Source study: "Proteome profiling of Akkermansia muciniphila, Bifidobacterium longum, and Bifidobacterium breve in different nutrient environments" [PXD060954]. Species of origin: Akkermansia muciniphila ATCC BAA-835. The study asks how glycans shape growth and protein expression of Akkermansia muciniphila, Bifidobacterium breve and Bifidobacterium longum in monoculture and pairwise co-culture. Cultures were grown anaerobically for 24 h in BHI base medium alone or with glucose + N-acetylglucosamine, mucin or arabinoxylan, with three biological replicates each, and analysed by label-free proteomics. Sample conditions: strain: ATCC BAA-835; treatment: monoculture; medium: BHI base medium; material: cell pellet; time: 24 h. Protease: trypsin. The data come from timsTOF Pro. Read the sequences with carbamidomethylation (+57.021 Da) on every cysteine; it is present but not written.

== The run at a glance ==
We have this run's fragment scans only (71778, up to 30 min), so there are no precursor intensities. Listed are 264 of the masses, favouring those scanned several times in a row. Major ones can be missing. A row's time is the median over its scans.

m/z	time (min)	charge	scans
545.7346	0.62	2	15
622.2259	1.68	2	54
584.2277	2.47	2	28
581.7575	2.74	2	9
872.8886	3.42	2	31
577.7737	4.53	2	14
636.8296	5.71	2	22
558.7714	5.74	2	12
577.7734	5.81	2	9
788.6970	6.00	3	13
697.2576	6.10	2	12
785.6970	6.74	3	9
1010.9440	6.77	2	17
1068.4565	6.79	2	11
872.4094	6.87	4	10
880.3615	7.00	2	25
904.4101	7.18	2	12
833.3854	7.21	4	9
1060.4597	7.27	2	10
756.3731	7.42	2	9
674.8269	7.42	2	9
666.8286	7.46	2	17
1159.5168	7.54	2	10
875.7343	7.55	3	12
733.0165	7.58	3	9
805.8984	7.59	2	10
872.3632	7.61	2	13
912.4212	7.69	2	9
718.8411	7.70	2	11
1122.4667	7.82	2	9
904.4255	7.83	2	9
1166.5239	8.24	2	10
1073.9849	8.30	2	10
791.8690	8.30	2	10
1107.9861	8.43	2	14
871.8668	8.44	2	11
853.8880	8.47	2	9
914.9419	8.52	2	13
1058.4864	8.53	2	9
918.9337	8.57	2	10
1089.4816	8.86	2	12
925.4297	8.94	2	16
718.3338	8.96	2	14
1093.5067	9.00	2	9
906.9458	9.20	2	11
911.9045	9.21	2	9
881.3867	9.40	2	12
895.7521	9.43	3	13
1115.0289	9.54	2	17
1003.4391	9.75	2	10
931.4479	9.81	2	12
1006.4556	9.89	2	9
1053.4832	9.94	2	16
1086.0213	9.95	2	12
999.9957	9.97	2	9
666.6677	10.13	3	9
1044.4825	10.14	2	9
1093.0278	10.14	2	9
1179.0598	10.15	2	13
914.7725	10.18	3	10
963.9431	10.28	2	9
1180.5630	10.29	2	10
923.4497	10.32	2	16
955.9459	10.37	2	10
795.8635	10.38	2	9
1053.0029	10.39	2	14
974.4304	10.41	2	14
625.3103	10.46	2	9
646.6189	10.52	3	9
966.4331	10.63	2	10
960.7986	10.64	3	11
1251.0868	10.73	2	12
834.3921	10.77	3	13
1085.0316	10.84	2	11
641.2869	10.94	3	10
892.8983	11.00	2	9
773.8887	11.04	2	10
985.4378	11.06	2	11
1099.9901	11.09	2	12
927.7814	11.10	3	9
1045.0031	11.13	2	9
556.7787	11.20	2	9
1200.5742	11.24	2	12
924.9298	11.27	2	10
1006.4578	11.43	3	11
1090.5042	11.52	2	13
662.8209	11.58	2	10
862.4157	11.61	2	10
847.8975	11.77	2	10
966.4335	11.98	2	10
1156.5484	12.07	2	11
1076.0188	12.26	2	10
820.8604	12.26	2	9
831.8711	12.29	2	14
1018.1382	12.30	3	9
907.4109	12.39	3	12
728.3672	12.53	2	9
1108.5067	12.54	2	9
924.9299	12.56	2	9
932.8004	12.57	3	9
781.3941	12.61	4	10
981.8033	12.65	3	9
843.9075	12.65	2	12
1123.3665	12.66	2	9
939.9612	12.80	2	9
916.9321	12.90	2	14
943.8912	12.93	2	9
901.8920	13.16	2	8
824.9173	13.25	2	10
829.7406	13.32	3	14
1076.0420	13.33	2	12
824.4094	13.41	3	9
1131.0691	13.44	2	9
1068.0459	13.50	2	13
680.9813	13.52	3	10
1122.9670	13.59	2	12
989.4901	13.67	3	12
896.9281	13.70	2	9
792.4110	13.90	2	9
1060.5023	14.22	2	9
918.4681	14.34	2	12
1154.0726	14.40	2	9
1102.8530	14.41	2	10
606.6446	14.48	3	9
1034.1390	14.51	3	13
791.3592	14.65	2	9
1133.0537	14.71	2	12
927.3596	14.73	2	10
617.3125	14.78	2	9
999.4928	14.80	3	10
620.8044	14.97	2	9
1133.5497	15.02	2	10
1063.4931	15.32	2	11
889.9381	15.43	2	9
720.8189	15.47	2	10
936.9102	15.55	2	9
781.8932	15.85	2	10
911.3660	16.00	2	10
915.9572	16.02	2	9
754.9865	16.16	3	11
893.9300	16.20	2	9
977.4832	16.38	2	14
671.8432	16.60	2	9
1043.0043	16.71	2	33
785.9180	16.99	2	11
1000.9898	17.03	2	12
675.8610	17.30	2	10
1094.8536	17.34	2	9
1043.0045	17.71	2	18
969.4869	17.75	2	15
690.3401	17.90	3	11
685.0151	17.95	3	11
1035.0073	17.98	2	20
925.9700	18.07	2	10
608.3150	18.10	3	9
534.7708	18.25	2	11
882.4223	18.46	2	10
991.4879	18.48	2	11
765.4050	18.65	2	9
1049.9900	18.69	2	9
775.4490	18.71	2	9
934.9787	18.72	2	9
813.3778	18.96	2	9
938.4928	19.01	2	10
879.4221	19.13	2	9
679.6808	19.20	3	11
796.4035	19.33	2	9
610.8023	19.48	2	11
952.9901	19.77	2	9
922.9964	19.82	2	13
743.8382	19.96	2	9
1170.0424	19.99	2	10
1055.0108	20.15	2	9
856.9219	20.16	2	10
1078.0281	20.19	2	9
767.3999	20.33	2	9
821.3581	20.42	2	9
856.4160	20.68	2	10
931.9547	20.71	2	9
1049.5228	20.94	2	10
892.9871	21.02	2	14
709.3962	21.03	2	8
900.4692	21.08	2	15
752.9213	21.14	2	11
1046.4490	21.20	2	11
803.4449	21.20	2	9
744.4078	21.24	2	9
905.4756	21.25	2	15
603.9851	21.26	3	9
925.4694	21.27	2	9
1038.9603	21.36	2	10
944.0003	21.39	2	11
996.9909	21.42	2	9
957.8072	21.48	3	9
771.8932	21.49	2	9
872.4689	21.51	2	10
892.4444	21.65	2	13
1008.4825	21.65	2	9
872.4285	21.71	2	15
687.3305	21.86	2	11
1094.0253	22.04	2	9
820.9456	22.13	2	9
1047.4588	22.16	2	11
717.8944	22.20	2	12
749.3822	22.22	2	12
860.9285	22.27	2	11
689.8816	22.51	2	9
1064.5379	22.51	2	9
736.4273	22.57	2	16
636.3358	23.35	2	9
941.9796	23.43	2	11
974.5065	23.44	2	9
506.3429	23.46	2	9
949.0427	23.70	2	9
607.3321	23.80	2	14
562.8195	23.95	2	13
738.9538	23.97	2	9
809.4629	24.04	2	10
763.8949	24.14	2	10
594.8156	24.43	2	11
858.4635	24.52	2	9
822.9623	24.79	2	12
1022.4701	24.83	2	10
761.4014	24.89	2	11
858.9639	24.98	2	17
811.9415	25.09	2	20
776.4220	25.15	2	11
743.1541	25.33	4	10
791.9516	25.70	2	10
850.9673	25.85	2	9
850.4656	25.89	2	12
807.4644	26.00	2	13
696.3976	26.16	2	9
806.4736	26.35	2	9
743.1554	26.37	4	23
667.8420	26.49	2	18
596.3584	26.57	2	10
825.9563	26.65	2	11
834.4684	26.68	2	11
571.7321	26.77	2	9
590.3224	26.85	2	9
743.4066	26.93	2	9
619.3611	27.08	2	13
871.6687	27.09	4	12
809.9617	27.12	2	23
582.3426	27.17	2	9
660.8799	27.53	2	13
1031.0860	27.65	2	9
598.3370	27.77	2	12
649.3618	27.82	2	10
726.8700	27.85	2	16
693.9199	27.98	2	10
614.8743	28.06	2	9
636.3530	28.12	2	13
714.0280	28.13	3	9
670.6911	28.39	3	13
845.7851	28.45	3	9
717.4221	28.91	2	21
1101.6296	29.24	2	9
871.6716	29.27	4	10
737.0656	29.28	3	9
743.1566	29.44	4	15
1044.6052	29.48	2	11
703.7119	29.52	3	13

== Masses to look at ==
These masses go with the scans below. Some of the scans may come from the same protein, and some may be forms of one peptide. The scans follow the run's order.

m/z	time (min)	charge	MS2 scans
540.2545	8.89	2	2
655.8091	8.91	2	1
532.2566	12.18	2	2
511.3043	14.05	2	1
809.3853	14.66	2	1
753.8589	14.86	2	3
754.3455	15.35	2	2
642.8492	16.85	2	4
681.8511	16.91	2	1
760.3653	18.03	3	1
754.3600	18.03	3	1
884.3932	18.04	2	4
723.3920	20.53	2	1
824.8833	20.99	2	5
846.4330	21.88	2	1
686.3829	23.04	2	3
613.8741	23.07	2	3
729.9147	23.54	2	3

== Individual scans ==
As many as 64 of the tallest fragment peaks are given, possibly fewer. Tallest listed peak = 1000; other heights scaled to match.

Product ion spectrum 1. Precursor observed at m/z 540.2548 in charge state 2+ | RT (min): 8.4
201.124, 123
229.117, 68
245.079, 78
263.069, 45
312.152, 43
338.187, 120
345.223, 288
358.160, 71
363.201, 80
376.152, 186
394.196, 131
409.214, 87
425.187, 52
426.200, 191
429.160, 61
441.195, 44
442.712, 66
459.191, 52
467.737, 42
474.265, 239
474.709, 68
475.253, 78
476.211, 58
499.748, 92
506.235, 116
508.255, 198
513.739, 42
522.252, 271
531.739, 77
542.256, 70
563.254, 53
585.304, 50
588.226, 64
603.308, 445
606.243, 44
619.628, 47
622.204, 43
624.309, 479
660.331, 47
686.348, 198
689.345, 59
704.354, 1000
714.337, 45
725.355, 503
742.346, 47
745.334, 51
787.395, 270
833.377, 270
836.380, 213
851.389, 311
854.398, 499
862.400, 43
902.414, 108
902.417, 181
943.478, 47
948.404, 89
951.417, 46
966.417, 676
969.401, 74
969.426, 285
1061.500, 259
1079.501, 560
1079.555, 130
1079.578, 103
Peak annotations: y3 (345.223), y4 (474.265), y5 (603.308), y6 (704.354), y7 (851.389), y7++ (426.200), y8 (966.417), b2 (229.117), b3 (376.152), b5 (606.243), y6-H2O (686.348), y7-CH4SO (787.395), y7-H2O (833.377), y7-CH4SO++ (394.196), y8-CH4SO (902.417), y8-H2O (948.404), y8-H2O++ (474.709), b3-CH4SO (312.152), b4-H2O (459.191), b5-H2O (588.226), a2 (201.124), precursor-CH4SO++ (508.255), precursor-NH3++ (531.739), precursor (1079.501), int DM[+15.9949] (263.069)
Possible peptides:
1) LDM[+15.9949]TEEAVR (confidence 0.99)
Source protein: Transcriptional regulator, AsnC family (Amuc_1770, B2UMN2)

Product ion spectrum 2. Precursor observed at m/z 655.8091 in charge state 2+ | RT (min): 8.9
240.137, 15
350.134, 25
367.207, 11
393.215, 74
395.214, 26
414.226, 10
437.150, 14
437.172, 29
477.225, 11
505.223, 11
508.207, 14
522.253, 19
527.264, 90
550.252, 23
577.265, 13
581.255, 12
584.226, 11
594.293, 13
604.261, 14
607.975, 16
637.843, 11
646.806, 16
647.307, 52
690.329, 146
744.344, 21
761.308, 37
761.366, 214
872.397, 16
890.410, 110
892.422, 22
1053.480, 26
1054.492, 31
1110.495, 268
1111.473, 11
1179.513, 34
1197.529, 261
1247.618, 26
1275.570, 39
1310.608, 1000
Peak annotations: y4 (527.264), y5 (690.329), y6 (761.366), y7 (890.410), y8 (1053.480), y9 (1110.495), y10 (1197.529), b5 (550.252), y3-H2O (395.214), y6-NH3 (744.344), y7-H2O (872.397), y10-H2O (1179.513), b3-H2O (240.137), a5 (522.253), precursor-H2O++ (646.806), precursor-NH3++ (647.307), precursor (1310.608), int GYE (350.134), y8 M+1 (1054.492)
Possible peptides:
1) LSGYEAYNHTR (confidence 0.99)
Source protein: Methionine synthase (Amuc_1961, B2UNQ8)

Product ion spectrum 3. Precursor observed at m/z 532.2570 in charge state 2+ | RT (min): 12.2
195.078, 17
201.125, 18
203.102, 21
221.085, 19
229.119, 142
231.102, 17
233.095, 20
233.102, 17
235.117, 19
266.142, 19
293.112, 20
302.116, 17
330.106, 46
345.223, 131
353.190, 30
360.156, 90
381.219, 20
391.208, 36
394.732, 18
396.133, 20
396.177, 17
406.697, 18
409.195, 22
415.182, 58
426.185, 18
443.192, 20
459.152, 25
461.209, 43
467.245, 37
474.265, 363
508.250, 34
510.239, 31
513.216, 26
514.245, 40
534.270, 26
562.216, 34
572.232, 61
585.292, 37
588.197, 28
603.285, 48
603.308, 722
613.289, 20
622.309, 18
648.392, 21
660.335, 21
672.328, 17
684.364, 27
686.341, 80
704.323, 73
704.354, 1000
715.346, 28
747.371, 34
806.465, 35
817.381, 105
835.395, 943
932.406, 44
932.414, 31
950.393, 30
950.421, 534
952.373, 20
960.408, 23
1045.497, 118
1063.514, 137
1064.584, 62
Against scan 1, the neutral mass is about 16.00 Da lighter. Shared peaks include that scan's b2, y3, y4, y5 and y6. Moved by the same mass: that scan's b3 to 360.156, y7 to 835.395, y8 to 950.421.
Peak annotations: y3 (345.223), y4 (474.265), y5 (603.308), y6 (704.354), y7 (835.395), y8 (950.421), b2 (229.119), b3 (360.156), b4 (461.209), y5-H2O (585.292), y6-H2O (686.341), y7-H2O (817.381), y7-H2O++ (409.195), y8-H2O (932.414), b4-H2O (443.192), b5-H2O (572.232), a2 (201.125), int MT (233.095)
Possible peptides:
1) LDMTEEAVR (confidence 0.99)
Source protein: Transcriptional regulator, AsnC family (Amuc_1770, B2UMN2)

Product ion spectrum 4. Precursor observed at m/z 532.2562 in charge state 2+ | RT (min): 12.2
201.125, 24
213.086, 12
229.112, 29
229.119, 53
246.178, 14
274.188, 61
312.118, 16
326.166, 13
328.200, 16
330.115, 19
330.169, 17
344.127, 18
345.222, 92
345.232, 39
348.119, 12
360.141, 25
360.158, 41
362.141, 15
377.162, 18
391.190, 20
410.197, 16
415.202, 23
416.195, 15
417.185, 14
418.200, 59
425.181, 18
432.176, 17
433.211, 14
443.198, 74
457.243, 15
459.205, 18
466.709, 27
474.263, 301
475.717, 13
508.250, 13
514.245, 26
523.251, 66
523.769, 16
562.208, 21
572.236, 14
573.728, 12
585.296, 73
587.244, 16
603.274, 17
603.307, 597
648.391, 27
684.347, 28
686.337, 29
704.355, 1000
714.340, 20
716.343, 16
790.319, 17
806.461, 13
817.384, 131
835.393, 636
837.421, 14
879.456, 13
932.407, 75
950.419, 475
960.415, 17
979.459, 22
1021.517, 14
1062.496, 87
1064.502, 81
The same precursor as scan 3 and at about the same time. The peaks in common include that scan's b2, b3, y3, y4, y5, y6, y7 and y8.
Peak annotations: y2 (274.188), y3 (345.222), y4 (474.263), y5 (603.307), y6 (704.355), y7 (835.393), y7++ (418.200), y8 (950.419), y8++ (475.717), b2 (229.119), b3 (360.158), b7 (790.319), y3-NH3 (328.200), y4-NH3 (457.243), y5-H2O (585.296), y6-H2O (686.337), y7-H2O (817.384), y8-H2O (932.407), y8-H2O++ (466.709), b4-H2O (443.198), b5-H2O (572.236), a2 (201.125), precursor-H2O++ (523.251), int DMT (348.119), int TEE (360.141)
Possible peptides:
1) LDMTEEAVR (confidence 0.99)
Source protein: Transcriptional regulator, AsnC family (Amuc_1770, B2UMN2)

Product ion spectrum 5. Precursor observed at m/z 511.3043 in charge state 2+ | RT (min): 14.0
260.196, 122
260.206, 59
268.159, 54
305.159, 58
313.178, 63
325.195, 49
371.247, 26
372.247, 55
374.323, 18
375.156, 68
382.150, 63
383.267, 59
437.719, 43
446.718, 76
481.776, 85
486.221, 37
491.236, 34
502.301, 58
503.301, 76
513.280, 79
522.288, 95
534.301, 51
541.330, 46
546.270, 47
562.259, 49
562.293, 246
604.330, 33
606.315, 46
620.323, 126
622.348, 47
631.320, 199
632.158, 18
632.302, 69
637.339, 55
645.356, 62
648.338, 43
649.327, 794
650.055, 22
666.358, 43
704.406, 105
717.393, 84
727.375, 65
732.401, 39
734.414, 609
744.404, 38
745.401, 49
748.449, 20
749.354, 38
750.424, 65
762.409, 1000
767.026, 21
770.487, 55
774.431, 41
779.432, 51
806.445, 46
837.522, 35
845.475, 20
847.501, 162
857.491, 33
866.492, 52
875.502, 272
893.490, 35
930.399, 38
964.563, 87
Peak annotations: y2 (260.196), b4 (562.293), b5 (649.327), b6 (762.409), b7 (875.502), y6-H2O (734.414), b5-H2O (631.320), b5-NH3 (632.302), b6-H2O (744.404), b7-H2O (857.491), a4 (534.301), a7 (847.501), precursor-H2O++ (502.301)
Possible peptides:
1) RLEYSLIK (confidence 0.85)
2) something unlisted (confidence 0.15)
Source protein: Methionine synthase (Amuc_1961, B2UNQ8)

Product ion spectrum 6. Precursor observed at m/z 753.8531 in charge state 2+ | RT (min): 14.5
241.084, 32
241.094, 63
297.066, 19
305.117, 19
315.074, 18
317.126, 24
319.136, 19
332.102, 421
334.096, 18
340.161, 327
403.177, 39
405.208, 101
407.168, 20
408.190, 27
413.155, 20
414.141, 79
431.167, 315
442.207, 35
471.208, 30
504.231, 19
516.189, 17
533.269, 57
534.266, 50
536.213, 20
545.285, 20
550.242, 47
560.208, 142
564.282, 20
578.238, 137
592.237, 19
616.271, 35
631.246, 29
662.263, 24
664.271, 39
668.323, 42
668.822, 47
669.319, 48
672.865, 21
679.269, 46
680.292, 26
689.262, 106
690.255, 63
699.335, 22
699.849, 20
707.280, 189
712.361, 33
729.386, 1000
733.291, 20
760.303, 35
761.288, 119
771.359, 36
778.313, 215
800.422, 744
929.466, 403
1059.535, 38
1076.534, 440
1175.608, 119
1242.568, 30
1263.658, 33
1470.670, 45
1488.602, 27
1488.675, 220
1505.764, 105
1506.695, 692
Peak annotations: y3 (405.208), y4 (533.269), y6 (729.386), y7 (800.422), y8 (929.466), y9 (1076.534), y10 (1175.608), y11++ (668.323), b3 (332.102), b4 (431.167), b5 (578.238), b6 (707.280), b7 (778.313), y6-NH3 (712.361), b3-NH3 (315.074), b4-H2O (413.155), b4-NH3 (414.141), b6-H2O (689.262), b6-NH3 (690.255), b7-H2O (760.303), b7-NH3 (761.288), a4 (403.177), a5 (550.242), precursor (1506.695), int GCV (317.126), int CVFE (536.213), y11++ M+1 (668.822), y11++ M+2 (669.319)
Possible peptides:
1) NGCVFEAPVQTER (confidence 0.99)
Source protein: Transcriptional regulator, AsnC family (Amuc_1770, B2UMN2)

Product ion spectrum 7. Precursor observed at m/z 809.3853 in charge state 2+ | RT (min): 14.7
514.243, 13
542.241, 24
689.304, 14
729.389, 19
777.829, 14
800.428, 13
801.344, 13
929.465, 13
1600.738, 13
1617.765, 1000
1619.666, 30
Peak annotations: y6 (729.389), y7 (800.428), y8 (929.465), b5 (542.241), b6 (689.304), a5 (514.243), precursor (1617.765)
Possible peptides:
1) KN[-17.0265]GCVFEAPVQTER (confidence 0.35)
2) something unlisted (confidence 0.65)
Source protein: Transcriptional regulator, AsnC family (Amuc_1770, B2UMN2), if the peptide is right

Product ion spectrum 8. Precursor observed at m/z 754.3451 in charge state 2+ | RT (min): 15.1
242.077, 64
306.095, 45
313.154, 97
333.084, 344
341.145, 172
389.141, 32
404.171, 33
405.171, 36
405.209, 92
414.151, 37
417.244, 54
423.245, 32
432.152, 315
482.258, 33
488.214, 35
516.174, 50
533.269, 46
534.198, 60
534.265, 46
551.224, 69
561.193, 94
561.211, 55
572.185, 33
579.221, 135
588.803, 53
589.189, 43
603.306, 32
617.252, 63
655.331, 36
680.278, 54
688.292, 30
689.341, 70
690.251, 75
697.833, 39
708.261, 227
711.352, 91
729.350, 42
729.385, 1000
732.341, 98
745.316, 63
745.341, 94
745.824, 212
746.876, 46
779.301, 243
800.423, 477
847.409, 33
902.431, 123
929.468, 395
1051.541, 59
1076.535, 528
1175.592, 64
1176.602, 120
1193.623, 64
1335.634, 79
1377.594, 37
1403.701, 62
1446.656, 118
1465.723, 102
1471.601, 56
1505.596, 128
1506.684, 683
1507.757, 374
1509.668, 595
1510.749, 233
Compared with scan 6, the neutral mass is about 0.98 Da heavier. Recurring here: that scan's y3, y4, y6, y7, y8, y9 and y10. Moved by the same mass: scan 6's b3 to 333.084, b4 to 432.152, b5 to 579.221, b6 to 708.261, b7 to 779.301.
Peak annotations: y3 (405.209), y4 (533.269), y6 (729.385), y7 (800.423), y8 (929.468), y9 (1076.535), y10 (1175.592), y11 (1335.634), b3 (333.084), b4 (432.152), b5 (579.221), b6 (708.261), b7 (779.301), b5-H2O (561.211), b6-H2O (690.251), a5 (551.224), precursor-H2O++ (745.341), precursor-NH3++ (745.824)
Possible peptides:
1) N[+0.9840]GCVFEAPVQTER (confidence 0.98)
Source protein: Transcriptional regulator, AsnC family (Amuc_1770, B2UMN2)

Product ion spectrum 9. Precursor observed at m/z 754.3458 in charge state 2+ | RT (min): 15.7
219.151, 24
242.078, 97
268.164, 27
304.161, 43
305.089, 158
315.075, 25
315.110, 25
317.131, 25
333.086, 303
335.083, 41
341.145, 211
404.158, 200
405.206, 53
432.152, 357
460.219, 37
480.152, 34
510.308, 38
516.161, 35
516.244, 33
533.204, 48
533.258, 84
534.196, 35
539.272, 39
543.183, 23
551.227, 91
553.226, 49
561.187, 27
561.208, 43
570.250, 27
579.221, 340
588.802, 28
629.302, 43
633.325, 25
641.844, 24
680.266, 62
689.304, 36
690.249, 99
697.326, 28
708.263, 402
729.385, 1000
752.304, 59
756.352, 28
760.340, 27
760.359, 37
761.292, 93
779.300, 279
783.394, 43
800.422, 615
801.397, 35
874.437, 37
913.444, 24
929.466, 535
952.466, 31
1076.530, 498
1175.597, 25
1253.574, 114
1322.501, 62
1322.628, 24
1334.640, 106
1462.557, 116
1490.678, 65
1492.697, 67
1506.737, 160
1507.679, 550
The same precursor as scan 8. Shared peaks include scan 8's b6, b7, y3, y6, y7, y8, y9 and y10.
Peak annotations: y2 (304.161), y3 (405.206), y6 (729.385), y7 (800.422), y8 (929.466), y9 (1076.530), y10 (1175.597), b3 (333.086), b4 (432.152), b5 (579.221), b6 (708.263), b7 (779.300), y4-NH3 (516.244), y7-NH3 (783.394), b3-H2O (315.075), b5-H2O (561.208), b6-H2O (690.249), b7-H2O (761.292), a3 (305.089), a4 (404.158), a5 (551.227), a6 (680.266), precursor (1507.679), int APV (268.164)
Possible peptides:
1) N[+0.9840]GCVFEAPVQTER (confidence 0.98)
Source protein: Transcriptional regulator, AsnC family (Amuc_1770, B2UMN2)

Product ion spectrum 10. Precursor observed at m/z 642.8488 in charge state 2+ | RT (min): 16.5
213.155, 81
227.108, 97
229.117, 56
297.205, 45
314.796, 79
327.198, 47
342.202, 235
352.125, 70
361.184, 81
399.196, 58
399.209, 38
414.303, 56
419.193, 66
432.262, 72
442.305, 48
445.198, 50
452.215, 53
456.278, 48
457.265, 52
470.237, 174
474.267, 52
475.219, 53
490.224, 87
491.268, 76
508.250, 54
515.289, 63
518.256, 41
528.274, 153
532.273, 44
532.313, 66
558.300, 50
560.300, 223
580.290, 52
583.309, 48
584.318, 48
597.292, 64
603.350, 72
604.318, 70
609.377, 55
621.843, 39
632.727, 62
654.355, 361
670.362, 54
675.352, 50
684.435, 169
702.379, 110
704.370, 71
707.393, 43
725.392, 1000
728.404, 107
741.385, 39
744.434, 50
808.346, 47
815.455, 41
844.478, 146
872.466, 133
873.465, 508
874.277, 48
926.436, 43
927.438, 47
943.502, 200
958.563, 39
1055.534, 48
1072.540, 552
Peak annotations: y3 (399.196), y4 (470.237), y5 (583.309), y6 (654.355), y7 (725.392), y8 (872.466), y9 (943.502), y10 (1072.540), b3 (342.202), b5 (560.300), b7 (702.379), b8 (815.455), y7-H2O (707.393), y10-NH3 (1055.534), a5 (532.313), int VE (229.117), int AFAA (361.184), int EAFA (419.193)
Possible peptides:
1) LVEAFAAIAHDK (confidence 0.99)
Source protein: Methionine synthase (Amuc_1961, B2UNQ8)

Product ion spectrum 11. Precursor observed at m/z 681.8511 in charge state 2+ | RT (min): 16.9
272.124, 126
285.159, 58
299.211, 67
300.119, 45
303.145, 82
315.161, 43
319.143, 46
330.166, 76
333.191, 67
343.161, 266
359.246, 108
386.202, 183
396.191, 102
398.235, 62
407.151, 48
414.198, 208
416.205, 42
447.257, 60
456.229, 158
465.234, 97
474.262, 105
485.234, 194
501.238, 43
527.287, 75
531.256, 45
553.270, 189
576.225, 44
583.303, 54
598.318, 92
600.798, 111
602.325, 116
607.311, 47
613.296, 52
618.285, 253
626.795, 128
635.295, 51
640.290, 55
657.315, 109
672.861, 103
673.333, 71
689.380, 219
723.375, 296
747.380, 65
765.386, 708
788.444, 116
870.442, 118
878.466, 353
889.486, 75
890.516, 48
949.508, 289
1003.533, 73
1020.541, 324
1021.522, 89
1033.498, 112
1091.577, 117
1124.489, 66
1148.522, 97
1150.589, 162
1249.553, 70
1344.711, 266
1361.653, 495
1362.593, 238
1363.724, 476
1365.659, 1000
Peak annotations: y4 (474.262), y5 (602.325), y6 (765.386), y7 (878.466), y8 (949.508), y9 (1020.541), y10 (1091.577), b3 (272.124), b4 (343.161), b5 (414.198), b6 (485.234), b7 (598.318), y6-H2O (747.380), b5-H2O (396.191), a5 (386.202), precursor-NH3++ (673.333)
Possible peptides:
1) AEAAAALYQDALR (confidence 0.99)
Source protein: Methionine synthase (Amuc_1961, B2UNQ8)
Likely also present: TLDYFGLPHDGK, charge 2, m/z 681.84; its peaks: b3 (330.166), y5 (553.270), y7 (723.375), y8 (870.442)

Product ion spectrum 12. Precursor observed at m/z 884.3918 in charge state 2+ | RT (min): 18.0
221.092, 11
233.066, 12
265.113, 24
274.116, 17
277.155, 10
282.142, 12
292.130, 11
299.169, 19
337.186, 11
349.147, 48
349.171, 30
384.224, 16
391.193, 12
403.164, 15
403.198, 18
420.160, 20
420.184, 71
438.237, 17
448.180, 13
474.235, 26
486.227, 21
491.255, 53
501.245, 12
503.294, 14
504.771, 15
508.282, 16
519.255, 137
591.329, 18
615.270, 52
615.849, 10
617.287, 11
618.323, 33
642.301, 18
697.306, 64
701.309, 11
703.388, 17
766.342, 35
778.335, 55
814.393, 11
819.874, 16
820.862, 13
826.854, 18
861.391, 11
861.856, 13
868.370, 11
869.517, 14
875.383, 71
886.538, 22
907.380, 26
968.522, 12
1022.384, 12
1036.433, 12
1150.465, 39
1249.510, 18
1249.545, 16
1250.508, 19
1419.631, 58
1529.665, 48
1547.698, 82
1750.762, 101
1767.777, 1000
Peak annotations: y3 (349.171), y4 (486.227), y5 (615.270), y6 (778.335), y7 (907.380), y8 (1036.433), y9 (1150.465), y10 (1249.545), y13 (1547.698), b2 (221.092), b3 (349.147), b4 (420.184), b5 (519.255), b6 (618.323), b12 (1419.631), y13-H2O (1529.665), b4-NH3 (403.164), b5-H2O (501.245), b12-H2O++ (701.309), precursor-H2O++ (875.383), precursor (1767.777), int QAV (299.169), int AVVN (384.224)
Possible peptides:
1) GYQAVVNEEYEHDSK (confidence 0.99)
Source protein: Transcriptional regulator, AsnC family (Amuc_1770, B2UMN2)

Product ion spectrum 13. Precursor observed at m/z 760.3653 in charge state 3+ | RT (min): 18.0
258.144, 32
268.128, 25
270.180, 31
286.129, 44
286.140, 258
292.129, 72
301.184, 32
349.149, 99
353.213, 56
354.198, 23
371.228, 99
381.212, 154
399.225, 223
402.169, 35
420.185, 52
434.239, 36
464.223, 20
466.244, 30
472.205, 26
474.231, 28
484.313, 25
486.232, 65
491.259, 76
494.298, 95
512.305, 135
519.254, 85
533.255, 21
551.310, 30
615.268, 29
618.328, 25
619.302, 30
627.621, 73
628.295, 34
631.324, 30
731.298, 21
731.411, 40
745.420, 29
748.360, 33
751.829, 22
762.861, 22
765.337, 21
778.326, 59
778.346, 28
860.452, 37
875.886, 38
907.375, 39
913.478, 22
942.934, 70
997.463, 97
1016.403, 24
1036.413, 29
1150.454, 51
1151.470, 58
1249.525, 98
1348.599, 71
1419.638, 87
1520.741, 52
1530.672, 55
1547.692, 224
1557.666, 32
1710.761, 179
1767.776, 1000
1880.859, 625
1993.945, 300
Compared with scan 12, the neutral mass is about 511.31 Da heavier. Recurring here: scan 12's y4, y5, y6, y7, y8, y9, y10 and y13. Shifted by that mass: that scan's b3 to 860.452 (b8 here).
Peak annotations: y4 (486.232), y5 (615.268), y6 (778.346), y7 (907.375), y8 (1036.413), y9 (1150.454), y10 (1249.525), y11 (1348.599), y12 (1419.638), y13 (1547.692), y14 (1710.761), y15 (1767.776), y16 (1880.859), y17 (1993.945), y17++ (997.463), b3 (286.140), b4 (399.225), b5 (512.305), b8 (860.452), y13-NH3 (1530.672), y13-H2O++ (765.337), y15-NH3++ (875.886), b3-H2O (268.128), b4-H2O (381.212), b5-H2O (494.298), b6-H2O (551.310), b9-H2O (913.478), a3 (258.144), a4 (371.228), a5 (484.313), int GVI (270.180), int YQ (292.129), int GYQ (349.149), int GYQA (420.185), int VNEE (472.205)
Possible peptides:
1) EGVILGYQAVVNEEYEHDSK (confidence 0.99)
Source protein: Transcriptional regulator, AsnC family (Amuc_1770, B2UMN2)

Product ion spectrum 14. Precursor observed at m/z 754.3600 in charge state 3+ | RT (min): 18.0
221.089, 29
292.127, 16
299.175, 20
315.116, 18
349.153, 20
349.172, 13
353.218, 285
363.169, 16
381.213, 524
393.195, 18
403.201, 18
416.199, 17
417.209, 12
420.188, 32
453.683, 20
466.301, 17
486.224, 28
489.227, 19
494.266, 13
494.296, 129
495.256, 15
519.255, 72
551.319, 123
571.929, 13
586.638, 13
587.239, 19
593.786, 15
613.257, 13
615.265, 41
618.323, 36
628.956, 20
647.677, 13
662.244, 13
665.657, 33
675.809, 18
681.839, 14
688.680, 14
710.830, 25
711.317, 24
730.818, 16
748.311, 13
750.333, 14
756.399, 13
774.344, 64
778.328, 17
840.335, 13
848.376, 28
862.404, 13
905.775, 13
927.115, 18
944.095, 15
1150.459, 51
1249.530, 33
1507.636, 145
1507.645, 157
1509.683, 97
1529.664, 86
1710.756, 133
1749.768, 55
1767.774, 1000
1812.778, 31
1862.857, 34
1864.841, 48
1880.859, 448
Relative to scan 13, the neutral mass is about 18.02 Da lighter. Shared peaks include that scan's y4, y5, y6, y9, y10, y14, y15 and y16. Shifted by that mass: that scan's b4 to 381.213, b5 to 494.296.
Peak annotations: y3 (349.172), y4 (486.224), y5 (615.265), y6 (778.328), y9 (1150.459), y10 (1249.530), y13++ (774.344), y14 (1710.756), y15 (1767.774), y16 (1880.859), b4 (381.213), b5 (494.296), b6 (551.319), y13-H2O (1529.664), y15-H2O (1749.768), y16-H2O (1862.857), a4 (353.218), a5 (466.301), int GY (221.089), int YQ (292.127), int GYQA (420.188)
Possible peptides:
1) [-18.0106]-EGVILGYQAVVNEEYEHDSK (confidence 0.75)
2) something unlisted (confidence 0.25)
Source protein: Transcriptional regulator, AsnC family (Amuc_1770, B2UMN2), if the peptide is right

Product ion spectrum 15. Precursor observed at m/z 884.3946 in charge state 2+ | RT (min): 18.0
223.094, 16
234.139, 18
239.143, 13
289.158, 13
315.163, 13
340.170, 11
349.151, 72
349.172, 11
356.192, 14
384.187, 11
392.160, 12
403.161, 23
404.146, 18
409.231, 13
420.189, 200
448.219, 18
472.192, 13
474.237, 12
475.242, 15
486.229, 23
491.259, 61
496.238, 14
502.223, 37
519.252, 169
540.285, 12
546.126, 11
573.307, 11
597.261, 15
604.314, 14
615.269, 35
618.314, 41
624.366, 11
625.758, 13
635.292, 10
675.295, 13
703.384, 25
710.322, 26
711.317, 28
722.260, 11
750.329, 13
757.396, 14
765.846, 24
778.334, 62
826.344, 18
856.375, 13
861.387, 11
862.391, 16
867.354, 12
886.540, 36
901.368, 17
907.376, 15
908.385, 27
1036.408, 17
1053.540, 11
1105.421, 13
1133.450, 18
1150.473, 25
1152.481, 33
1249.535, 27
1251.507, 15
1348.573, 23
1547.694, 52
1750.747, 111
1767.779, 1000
Same precursor as scan 12 and at about the same time. Shared peaks include that scan's y3, y4, y5, y6, y7, y9, y10 and y13.
Peak annotations: y3 (349.172), y4 (486.229), y5 (615.269), y6 (778.334), y7 (907.376), y8 (1036.408), y9 (1150.473), y10 (1249.535), y13 (1547.694), b3 (349.151), b4 (420.189), b5 (519.252), b6 (618.314), b12++ (710.322), y5-H2O (597.261), y9-NH3 (1133.450), y13-NH3++ (765.846), b4-NH3 (403.161), b5-NH3 (502.223), a5 (491.259), precursor (1767.779)
Possible peptides:
1) GYQAVVNEEYEHDSK (confidence 0.99)
Source protein: Transcriptional regulator, AsnC family (Amuc_1770, B2UMN2)

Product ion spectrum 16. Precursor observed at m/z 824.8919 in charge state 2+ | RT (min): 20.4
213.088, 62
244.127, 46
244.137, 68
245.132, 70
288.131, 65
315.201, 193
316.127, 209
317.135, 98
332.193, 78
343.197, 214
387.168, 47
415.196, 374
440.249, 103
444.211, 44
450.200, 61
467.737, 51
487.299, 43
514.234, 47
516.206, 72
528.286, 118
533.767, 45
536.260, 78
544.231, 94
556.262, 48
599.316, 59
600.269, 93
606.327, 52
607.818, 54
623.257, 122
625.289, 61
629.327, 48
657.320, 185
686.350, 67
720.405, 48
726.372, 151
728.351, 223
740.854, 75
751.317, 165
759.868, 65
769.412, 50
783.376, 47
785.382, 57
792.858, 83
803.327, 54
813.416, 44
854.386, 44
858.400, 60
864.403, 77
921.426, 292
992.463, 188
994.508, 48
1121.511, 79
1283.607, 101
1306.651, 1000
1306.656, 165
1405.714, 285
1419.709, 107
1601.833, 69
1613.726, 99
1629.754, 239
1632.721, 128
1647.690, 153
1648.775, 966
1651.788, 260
Peak annotations: y3 (332.193), y5 (623.257), y6 (751.317), y7 (864.403), y8 (921.426), y9 (992.463), y10 (1121.511), b2 (316.127), b3 (415.196), b4 (528.286), b5 (657.320), b6 (728.351), b7 (785.382), a2 (288.131), a5 (629.327), precursor (1648.775)
Possible peptides:
1) WEVLEAGLQCMQGK (confidence 0.99)
Source protein: Methionine synthase (Amuc_1961, B2UNQ8)

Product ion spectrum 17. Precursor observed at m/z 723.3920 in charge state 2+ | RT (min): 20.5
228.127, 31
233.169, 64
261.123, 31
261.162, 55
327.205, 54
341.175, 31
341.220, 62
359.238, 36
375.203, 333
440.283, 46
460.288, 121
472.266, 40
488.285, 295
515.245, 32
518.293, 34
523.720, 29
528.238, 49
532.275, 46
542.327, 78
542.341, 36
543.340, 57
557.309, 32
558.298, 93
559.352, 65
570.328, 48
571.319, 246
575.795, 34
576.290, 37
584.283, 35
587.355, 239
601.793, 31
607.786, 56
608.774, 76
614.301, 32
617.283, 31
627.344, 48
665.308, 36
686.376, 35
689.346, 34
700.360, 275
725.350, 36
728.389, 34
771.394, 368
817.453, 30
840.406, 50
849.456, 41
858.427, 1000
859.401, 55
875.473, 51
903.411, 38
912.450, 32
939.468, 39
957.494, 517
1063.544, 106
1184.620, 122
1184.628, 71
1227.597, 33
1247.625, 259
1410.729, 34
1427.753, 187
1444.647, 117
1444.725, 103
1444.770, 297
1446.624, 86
Peak annotations: y3 (359.238), y5 (571.319), y6 (700.360), y7 (771.394), y8 (858.427), y9 (957.494), y11 (1184.628), b2 (261.162), b3 (375.203), b4 (488.285), b5 (587.355), y8-H2O (840.406), b5-NH3 (570.328), b7-NH3 (728.389), a4 (460.288), precursor (1444.770), int LNL (341.220), int LNLV (440.283)
Possible peptides:
1) FLNLVSAEPDIAR with an M+1 precursor (confidence 0.99)
Source protein: Methionine synthase (Amuc_1961, B2UNQ8)

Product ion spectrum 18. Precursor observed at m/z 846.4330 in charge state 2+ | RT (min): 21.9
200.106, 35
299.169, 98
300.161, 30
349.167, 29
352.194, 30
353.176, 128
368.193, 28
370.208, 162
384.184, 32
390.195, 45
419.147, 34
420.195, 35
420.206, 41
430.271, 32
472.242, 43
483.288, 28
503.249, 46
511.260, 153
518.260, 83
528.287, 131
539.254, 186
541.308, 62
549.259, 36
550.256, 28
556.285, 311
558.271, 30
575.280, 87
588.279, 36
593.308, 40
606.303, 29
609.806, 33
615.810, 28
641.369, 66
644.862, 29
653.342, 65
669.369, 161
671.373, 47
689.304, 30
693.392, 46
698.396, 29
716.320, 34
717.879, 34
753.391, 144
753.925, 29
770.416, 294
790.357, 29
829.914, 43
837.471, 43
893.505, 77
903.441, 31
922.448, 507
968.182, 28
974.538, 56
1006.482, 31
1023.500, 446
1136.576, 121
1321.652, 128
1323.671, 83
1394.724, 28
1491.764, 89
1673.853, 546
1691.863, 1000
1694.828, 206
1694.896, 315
Peak annotations: y3 (349.167), y4 (420.206), y8 (922.448), y9 (1023.500), y10 (1136.576), b2 (200.106), b3 (299.169), b4 (370.208), b5 (556.285), b6 (669.369), b7 (770.416), y9-NH3 (1006.482), y9-H2O++ (503.249), b4-H2O (352.194), b4-NH3 (353.176), b5-NH3 (539.254), b7-NH3 (753.391), a5 (528.287), a6 (641.369), precursor (1691.863)
Possible peptides:
1) QAVAWLTPYIEADSK (confidence 0.99)
Source protein: Methionine synthase (Amuc_1961, B2UNQ8)

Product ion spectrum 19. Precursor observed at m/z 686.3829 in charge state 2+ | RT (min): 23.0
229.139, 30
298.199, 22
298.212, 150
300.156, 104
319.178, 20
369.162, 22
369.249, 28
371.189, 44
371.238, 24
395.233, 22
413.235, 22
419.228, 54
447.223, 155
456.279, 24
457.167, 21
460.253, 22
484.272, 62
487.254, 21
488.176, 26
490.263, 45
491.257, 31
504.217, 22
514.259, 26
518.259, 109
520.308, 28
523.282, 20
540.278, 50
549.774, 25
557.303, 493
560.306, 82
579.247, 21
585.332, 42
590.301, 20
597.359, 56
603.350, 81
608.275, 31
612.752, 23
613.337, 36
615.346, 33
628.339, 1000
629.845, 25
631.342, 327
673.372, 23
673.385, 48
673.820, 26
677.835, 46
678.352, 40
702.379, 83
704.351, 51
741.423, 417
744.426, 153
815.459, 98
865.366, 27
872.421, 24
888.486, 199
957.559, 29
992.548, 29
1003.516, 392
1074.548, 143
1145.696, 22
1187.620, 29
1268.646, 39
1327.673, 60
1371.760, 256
Peak annotations: y4 (460.253), y5 (557.303), y6 (628.339), y7 (741.423), y8 (888.486), y9 (1003.516), y10 (1074.548), y11 (1187.620), y12++ (629.845), b3 (298.212), b4 (369.249), b5 (484.272), b6 (631.342), b7 (744.426), b8 (815.459), y5-NH3 (540.278), b6-H2O (613.337), a5 (456.279), a6 (603.350), precursor (1371.760), int LAD (300.156), int ALAD (371.189), int LADF (447.223)
Possible peptides:
1) LALADFIAPEGVR (confidence 0.99)
Source protein: Methionine synthase (Amuc_1961, B2UNQ8)

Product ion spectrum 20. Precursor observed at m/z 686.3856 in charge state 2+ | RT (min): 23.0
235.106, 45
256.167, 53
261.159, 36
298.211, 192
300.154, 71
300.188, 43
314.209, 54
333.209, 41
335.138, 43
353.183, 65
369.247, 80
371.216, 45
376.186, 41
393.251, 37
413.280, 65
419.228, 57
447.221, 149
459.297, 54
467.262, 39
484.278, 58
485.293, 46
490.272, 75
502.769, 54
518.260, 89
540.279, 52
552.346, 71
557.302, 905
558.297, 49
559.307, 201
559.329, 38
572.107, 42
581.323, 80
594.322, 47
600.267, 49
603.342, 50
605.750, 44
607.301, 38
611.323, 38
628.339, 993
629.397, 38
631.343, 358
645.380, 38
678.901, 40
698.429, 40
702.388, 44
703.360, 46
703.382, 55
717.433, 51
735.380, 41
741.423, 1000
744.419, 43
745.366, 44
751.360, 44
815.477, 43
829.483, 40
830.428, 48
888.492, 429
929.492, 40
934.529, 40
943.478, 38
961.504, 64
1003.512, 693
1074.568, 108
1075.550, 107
Same precursor as scan 19 and at about the same time. Shared peaks include scan 19's b6, b7, y5, y6, y7, y8, y9 and y10.
Peak annotations: y5 (557.302), y6 (628.339), y7 (741.423), y7++ (371.216), y8 (888.492), y9 (1003.512), y10 (1074.568), y11++ (594.322), b3 (298.211), b4 (369.247), b5 (484.278), b6 (631.343), b7 (744.419), y5-NH3 (540.279), int ALA (256.167), int FI (261.159), int LAD (300.154), int DFI (376.186), int LADF (447.221)
Possible peptides:
1) LALADFIAPEGVR (confidence 0.99)
Source protein: Methionine synthase (Amuc_1961, B2UNQ8)

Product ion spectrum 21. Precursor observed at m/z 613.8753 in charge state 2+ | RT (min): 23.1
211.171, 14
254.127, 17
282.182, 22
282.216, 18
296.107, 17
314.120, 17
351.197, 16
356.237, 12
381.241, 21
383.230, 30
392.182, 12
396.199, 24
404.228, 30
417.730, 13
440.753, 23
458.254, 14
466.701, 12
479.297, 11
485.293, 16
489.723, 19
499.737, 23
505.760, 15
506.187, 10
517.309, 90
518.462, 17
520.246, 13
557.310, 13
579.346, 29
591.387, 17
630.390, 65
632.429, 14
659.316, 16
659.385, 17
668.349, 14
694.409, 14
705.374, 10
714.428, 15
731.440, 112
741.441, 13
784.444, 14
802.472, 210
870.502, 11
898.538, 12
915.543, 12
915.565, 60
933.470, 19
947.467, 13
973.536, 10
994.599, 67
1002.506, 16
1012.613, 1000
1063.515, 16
Peak annotations: y3 (404.228), y4 (517.309), y5 (630.390), y6 (731.440), y7 (802.472), y8 (915.565), y9 (1012.613), y6-NH3 (714.428), y8-NH3 (898.538), y9-H2O (994.599), b6-H2O (579.346), int PLA (282.182), int PLAT (383.230)
Possible peptides:
1) TIPLATLLTQR (confidence 0.99)
Source protein: Methionine synthase (Amuc_1961, B2UNQ8)

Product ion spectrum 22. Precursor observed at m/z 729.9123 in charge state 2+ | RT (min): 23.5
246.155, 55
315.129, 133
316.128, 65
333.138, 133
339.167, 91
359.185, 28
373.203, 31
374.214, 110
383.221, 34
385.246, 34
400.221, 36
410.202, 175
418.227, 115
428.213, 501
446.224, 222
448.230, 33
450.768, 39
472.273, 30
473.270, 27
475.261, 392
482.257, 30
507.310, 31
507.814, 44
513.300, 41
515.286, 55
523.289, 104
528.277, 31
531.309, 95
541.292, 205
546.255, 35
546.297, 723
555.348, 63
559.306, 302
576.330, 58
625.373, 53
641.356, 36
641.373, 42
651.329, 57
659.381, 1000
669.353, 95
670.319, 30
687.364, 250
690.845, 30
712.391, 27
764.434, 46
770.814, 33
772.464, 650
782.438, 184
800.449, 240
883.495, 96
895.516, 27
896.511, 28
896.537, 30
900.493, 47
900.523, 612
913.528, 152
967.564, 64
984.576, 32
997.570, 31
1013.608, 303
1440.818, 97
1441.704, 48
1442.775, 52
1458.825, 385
Peak annotations: y2 (246.155), y3 (374.214), y4 (475.261), y5 (546.297), y6 (659.381), y7 (772.464), y8 (900.523), y8++ (450.768), y9 (1013.608), y9++ (507.310), b4 (333.138), b5 (446.224), b6 (559.306), b7 (687.364), b8 (800.449), b9 (913.528), b10 (984.576), y6-H2O (641.373), y8-NH3 (883.495), b4-H2O (315.129), b5-H2O (428.213), b6-H2O (541.292), b7-H2O (669.353), b8-H2O (782.438), b9-H2O (895.516), b9-NH3 (896.511), a5 (418.227), a6 (531.309), precursor (1458.825), int ASLL (385.246)
Possible peptides:
1) SSASLLQLLATQAR (confidence 0.99)
Source protein: Transcriptional regulator, AsnC family (Amuc_1770, B2UMN2)

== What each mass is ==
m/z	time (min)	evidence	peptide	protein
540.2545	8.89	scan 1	LDM[+15.9949]TEEAVR	Transcriptional regulator, AsnC family (B2UMN2)
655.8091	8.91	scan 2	LSGYEAYNHTR	Methionine synthase (B2UNQ8)
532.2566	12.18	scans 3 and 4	LDMTEEAVR	Transcriptional regulator, AsnC family (B2UMN2)
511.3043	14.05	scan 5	RLEYSLIK	Methionine synthase (B2UNQ8)
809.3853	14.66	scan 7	KN[-17.0265]GCVFEAPVQTER (only a guess)	Transcriptional regulator, AsnC family (B2UMN2), if the peptide is right
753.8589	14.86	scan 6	NGCVFEAPVQTER	Transcriptional regulator, AsnC family (B2UMN2)
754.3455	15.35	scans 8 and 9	N[+0.9840]GCVFEAPVQTER	Transcriptional regulator, AsnC family (B2UMN2)
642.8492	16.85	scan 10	LVEAFAAIAHDK	Methionine synthase (B2UNQ8)
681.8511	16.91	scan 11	AEAAAALYQDALR	Methionine synthase (B2UNQ8)
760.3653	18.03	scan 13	EGVILGYQAVVNEEYEHDSK	Transcriptional regulator, AsnC family (B2UMN2)
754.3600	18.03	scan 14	[-18.0106]-EGVILGYQAVVNEEYEHDSK (uncertain)	Transcriptional regulator, AsnC family (B2UMN2), if the peptide is right
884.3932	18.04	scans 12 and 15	GYQAVVNEEYEHDSK	Transcriptional regulator, AsnC family (B2UMN2)
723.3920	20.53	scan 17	FLNLVSAEPDIAR with an M+1 precursor	Methionine synthase (B2UNQ8)
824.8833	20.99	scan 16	WEVLEAGLQCMQGK	Methionine synthase (B2UNQ8)
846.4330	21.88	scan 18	QAVAWLTPYIEADSK	Methionine synthase (B2UNQ8)
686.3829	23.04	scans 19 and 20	LALADFIAPEGVR	Methionine synthase (B2UNQ8)
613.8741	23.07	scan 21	TIPLATLLTQR	Methionine synthase (B2UNQ8)
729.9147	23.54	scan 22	SSASLLQLLATQAR	Transcriptional regulator, AsnC family (B2UMN2)

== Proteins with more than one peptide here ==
- Scans 1, 3, 4, 6, 8, 9, 12, 13, 15 and 22: 5 peptides of Transcriptional regulator, AsnC family (Amuc_1770, B2UMN2). These scans cover residues 2-15, 25-33, 42-61 and 144-156 of its 161 residues. Scans 7 and 14 may belong here too.
- Scans 2, 5, 10, 11, 16, 17, 18, 19, 20 and 21: 9 peptides of Methionine synthase (Amuc_1961, B2UNQ8). These scans cover residues 376-386, 450-462, 472-485, 697-704, 762-776, 1026-1038, 1078-1088, 1099-1111 and 1150-1161 of its 1253 residues.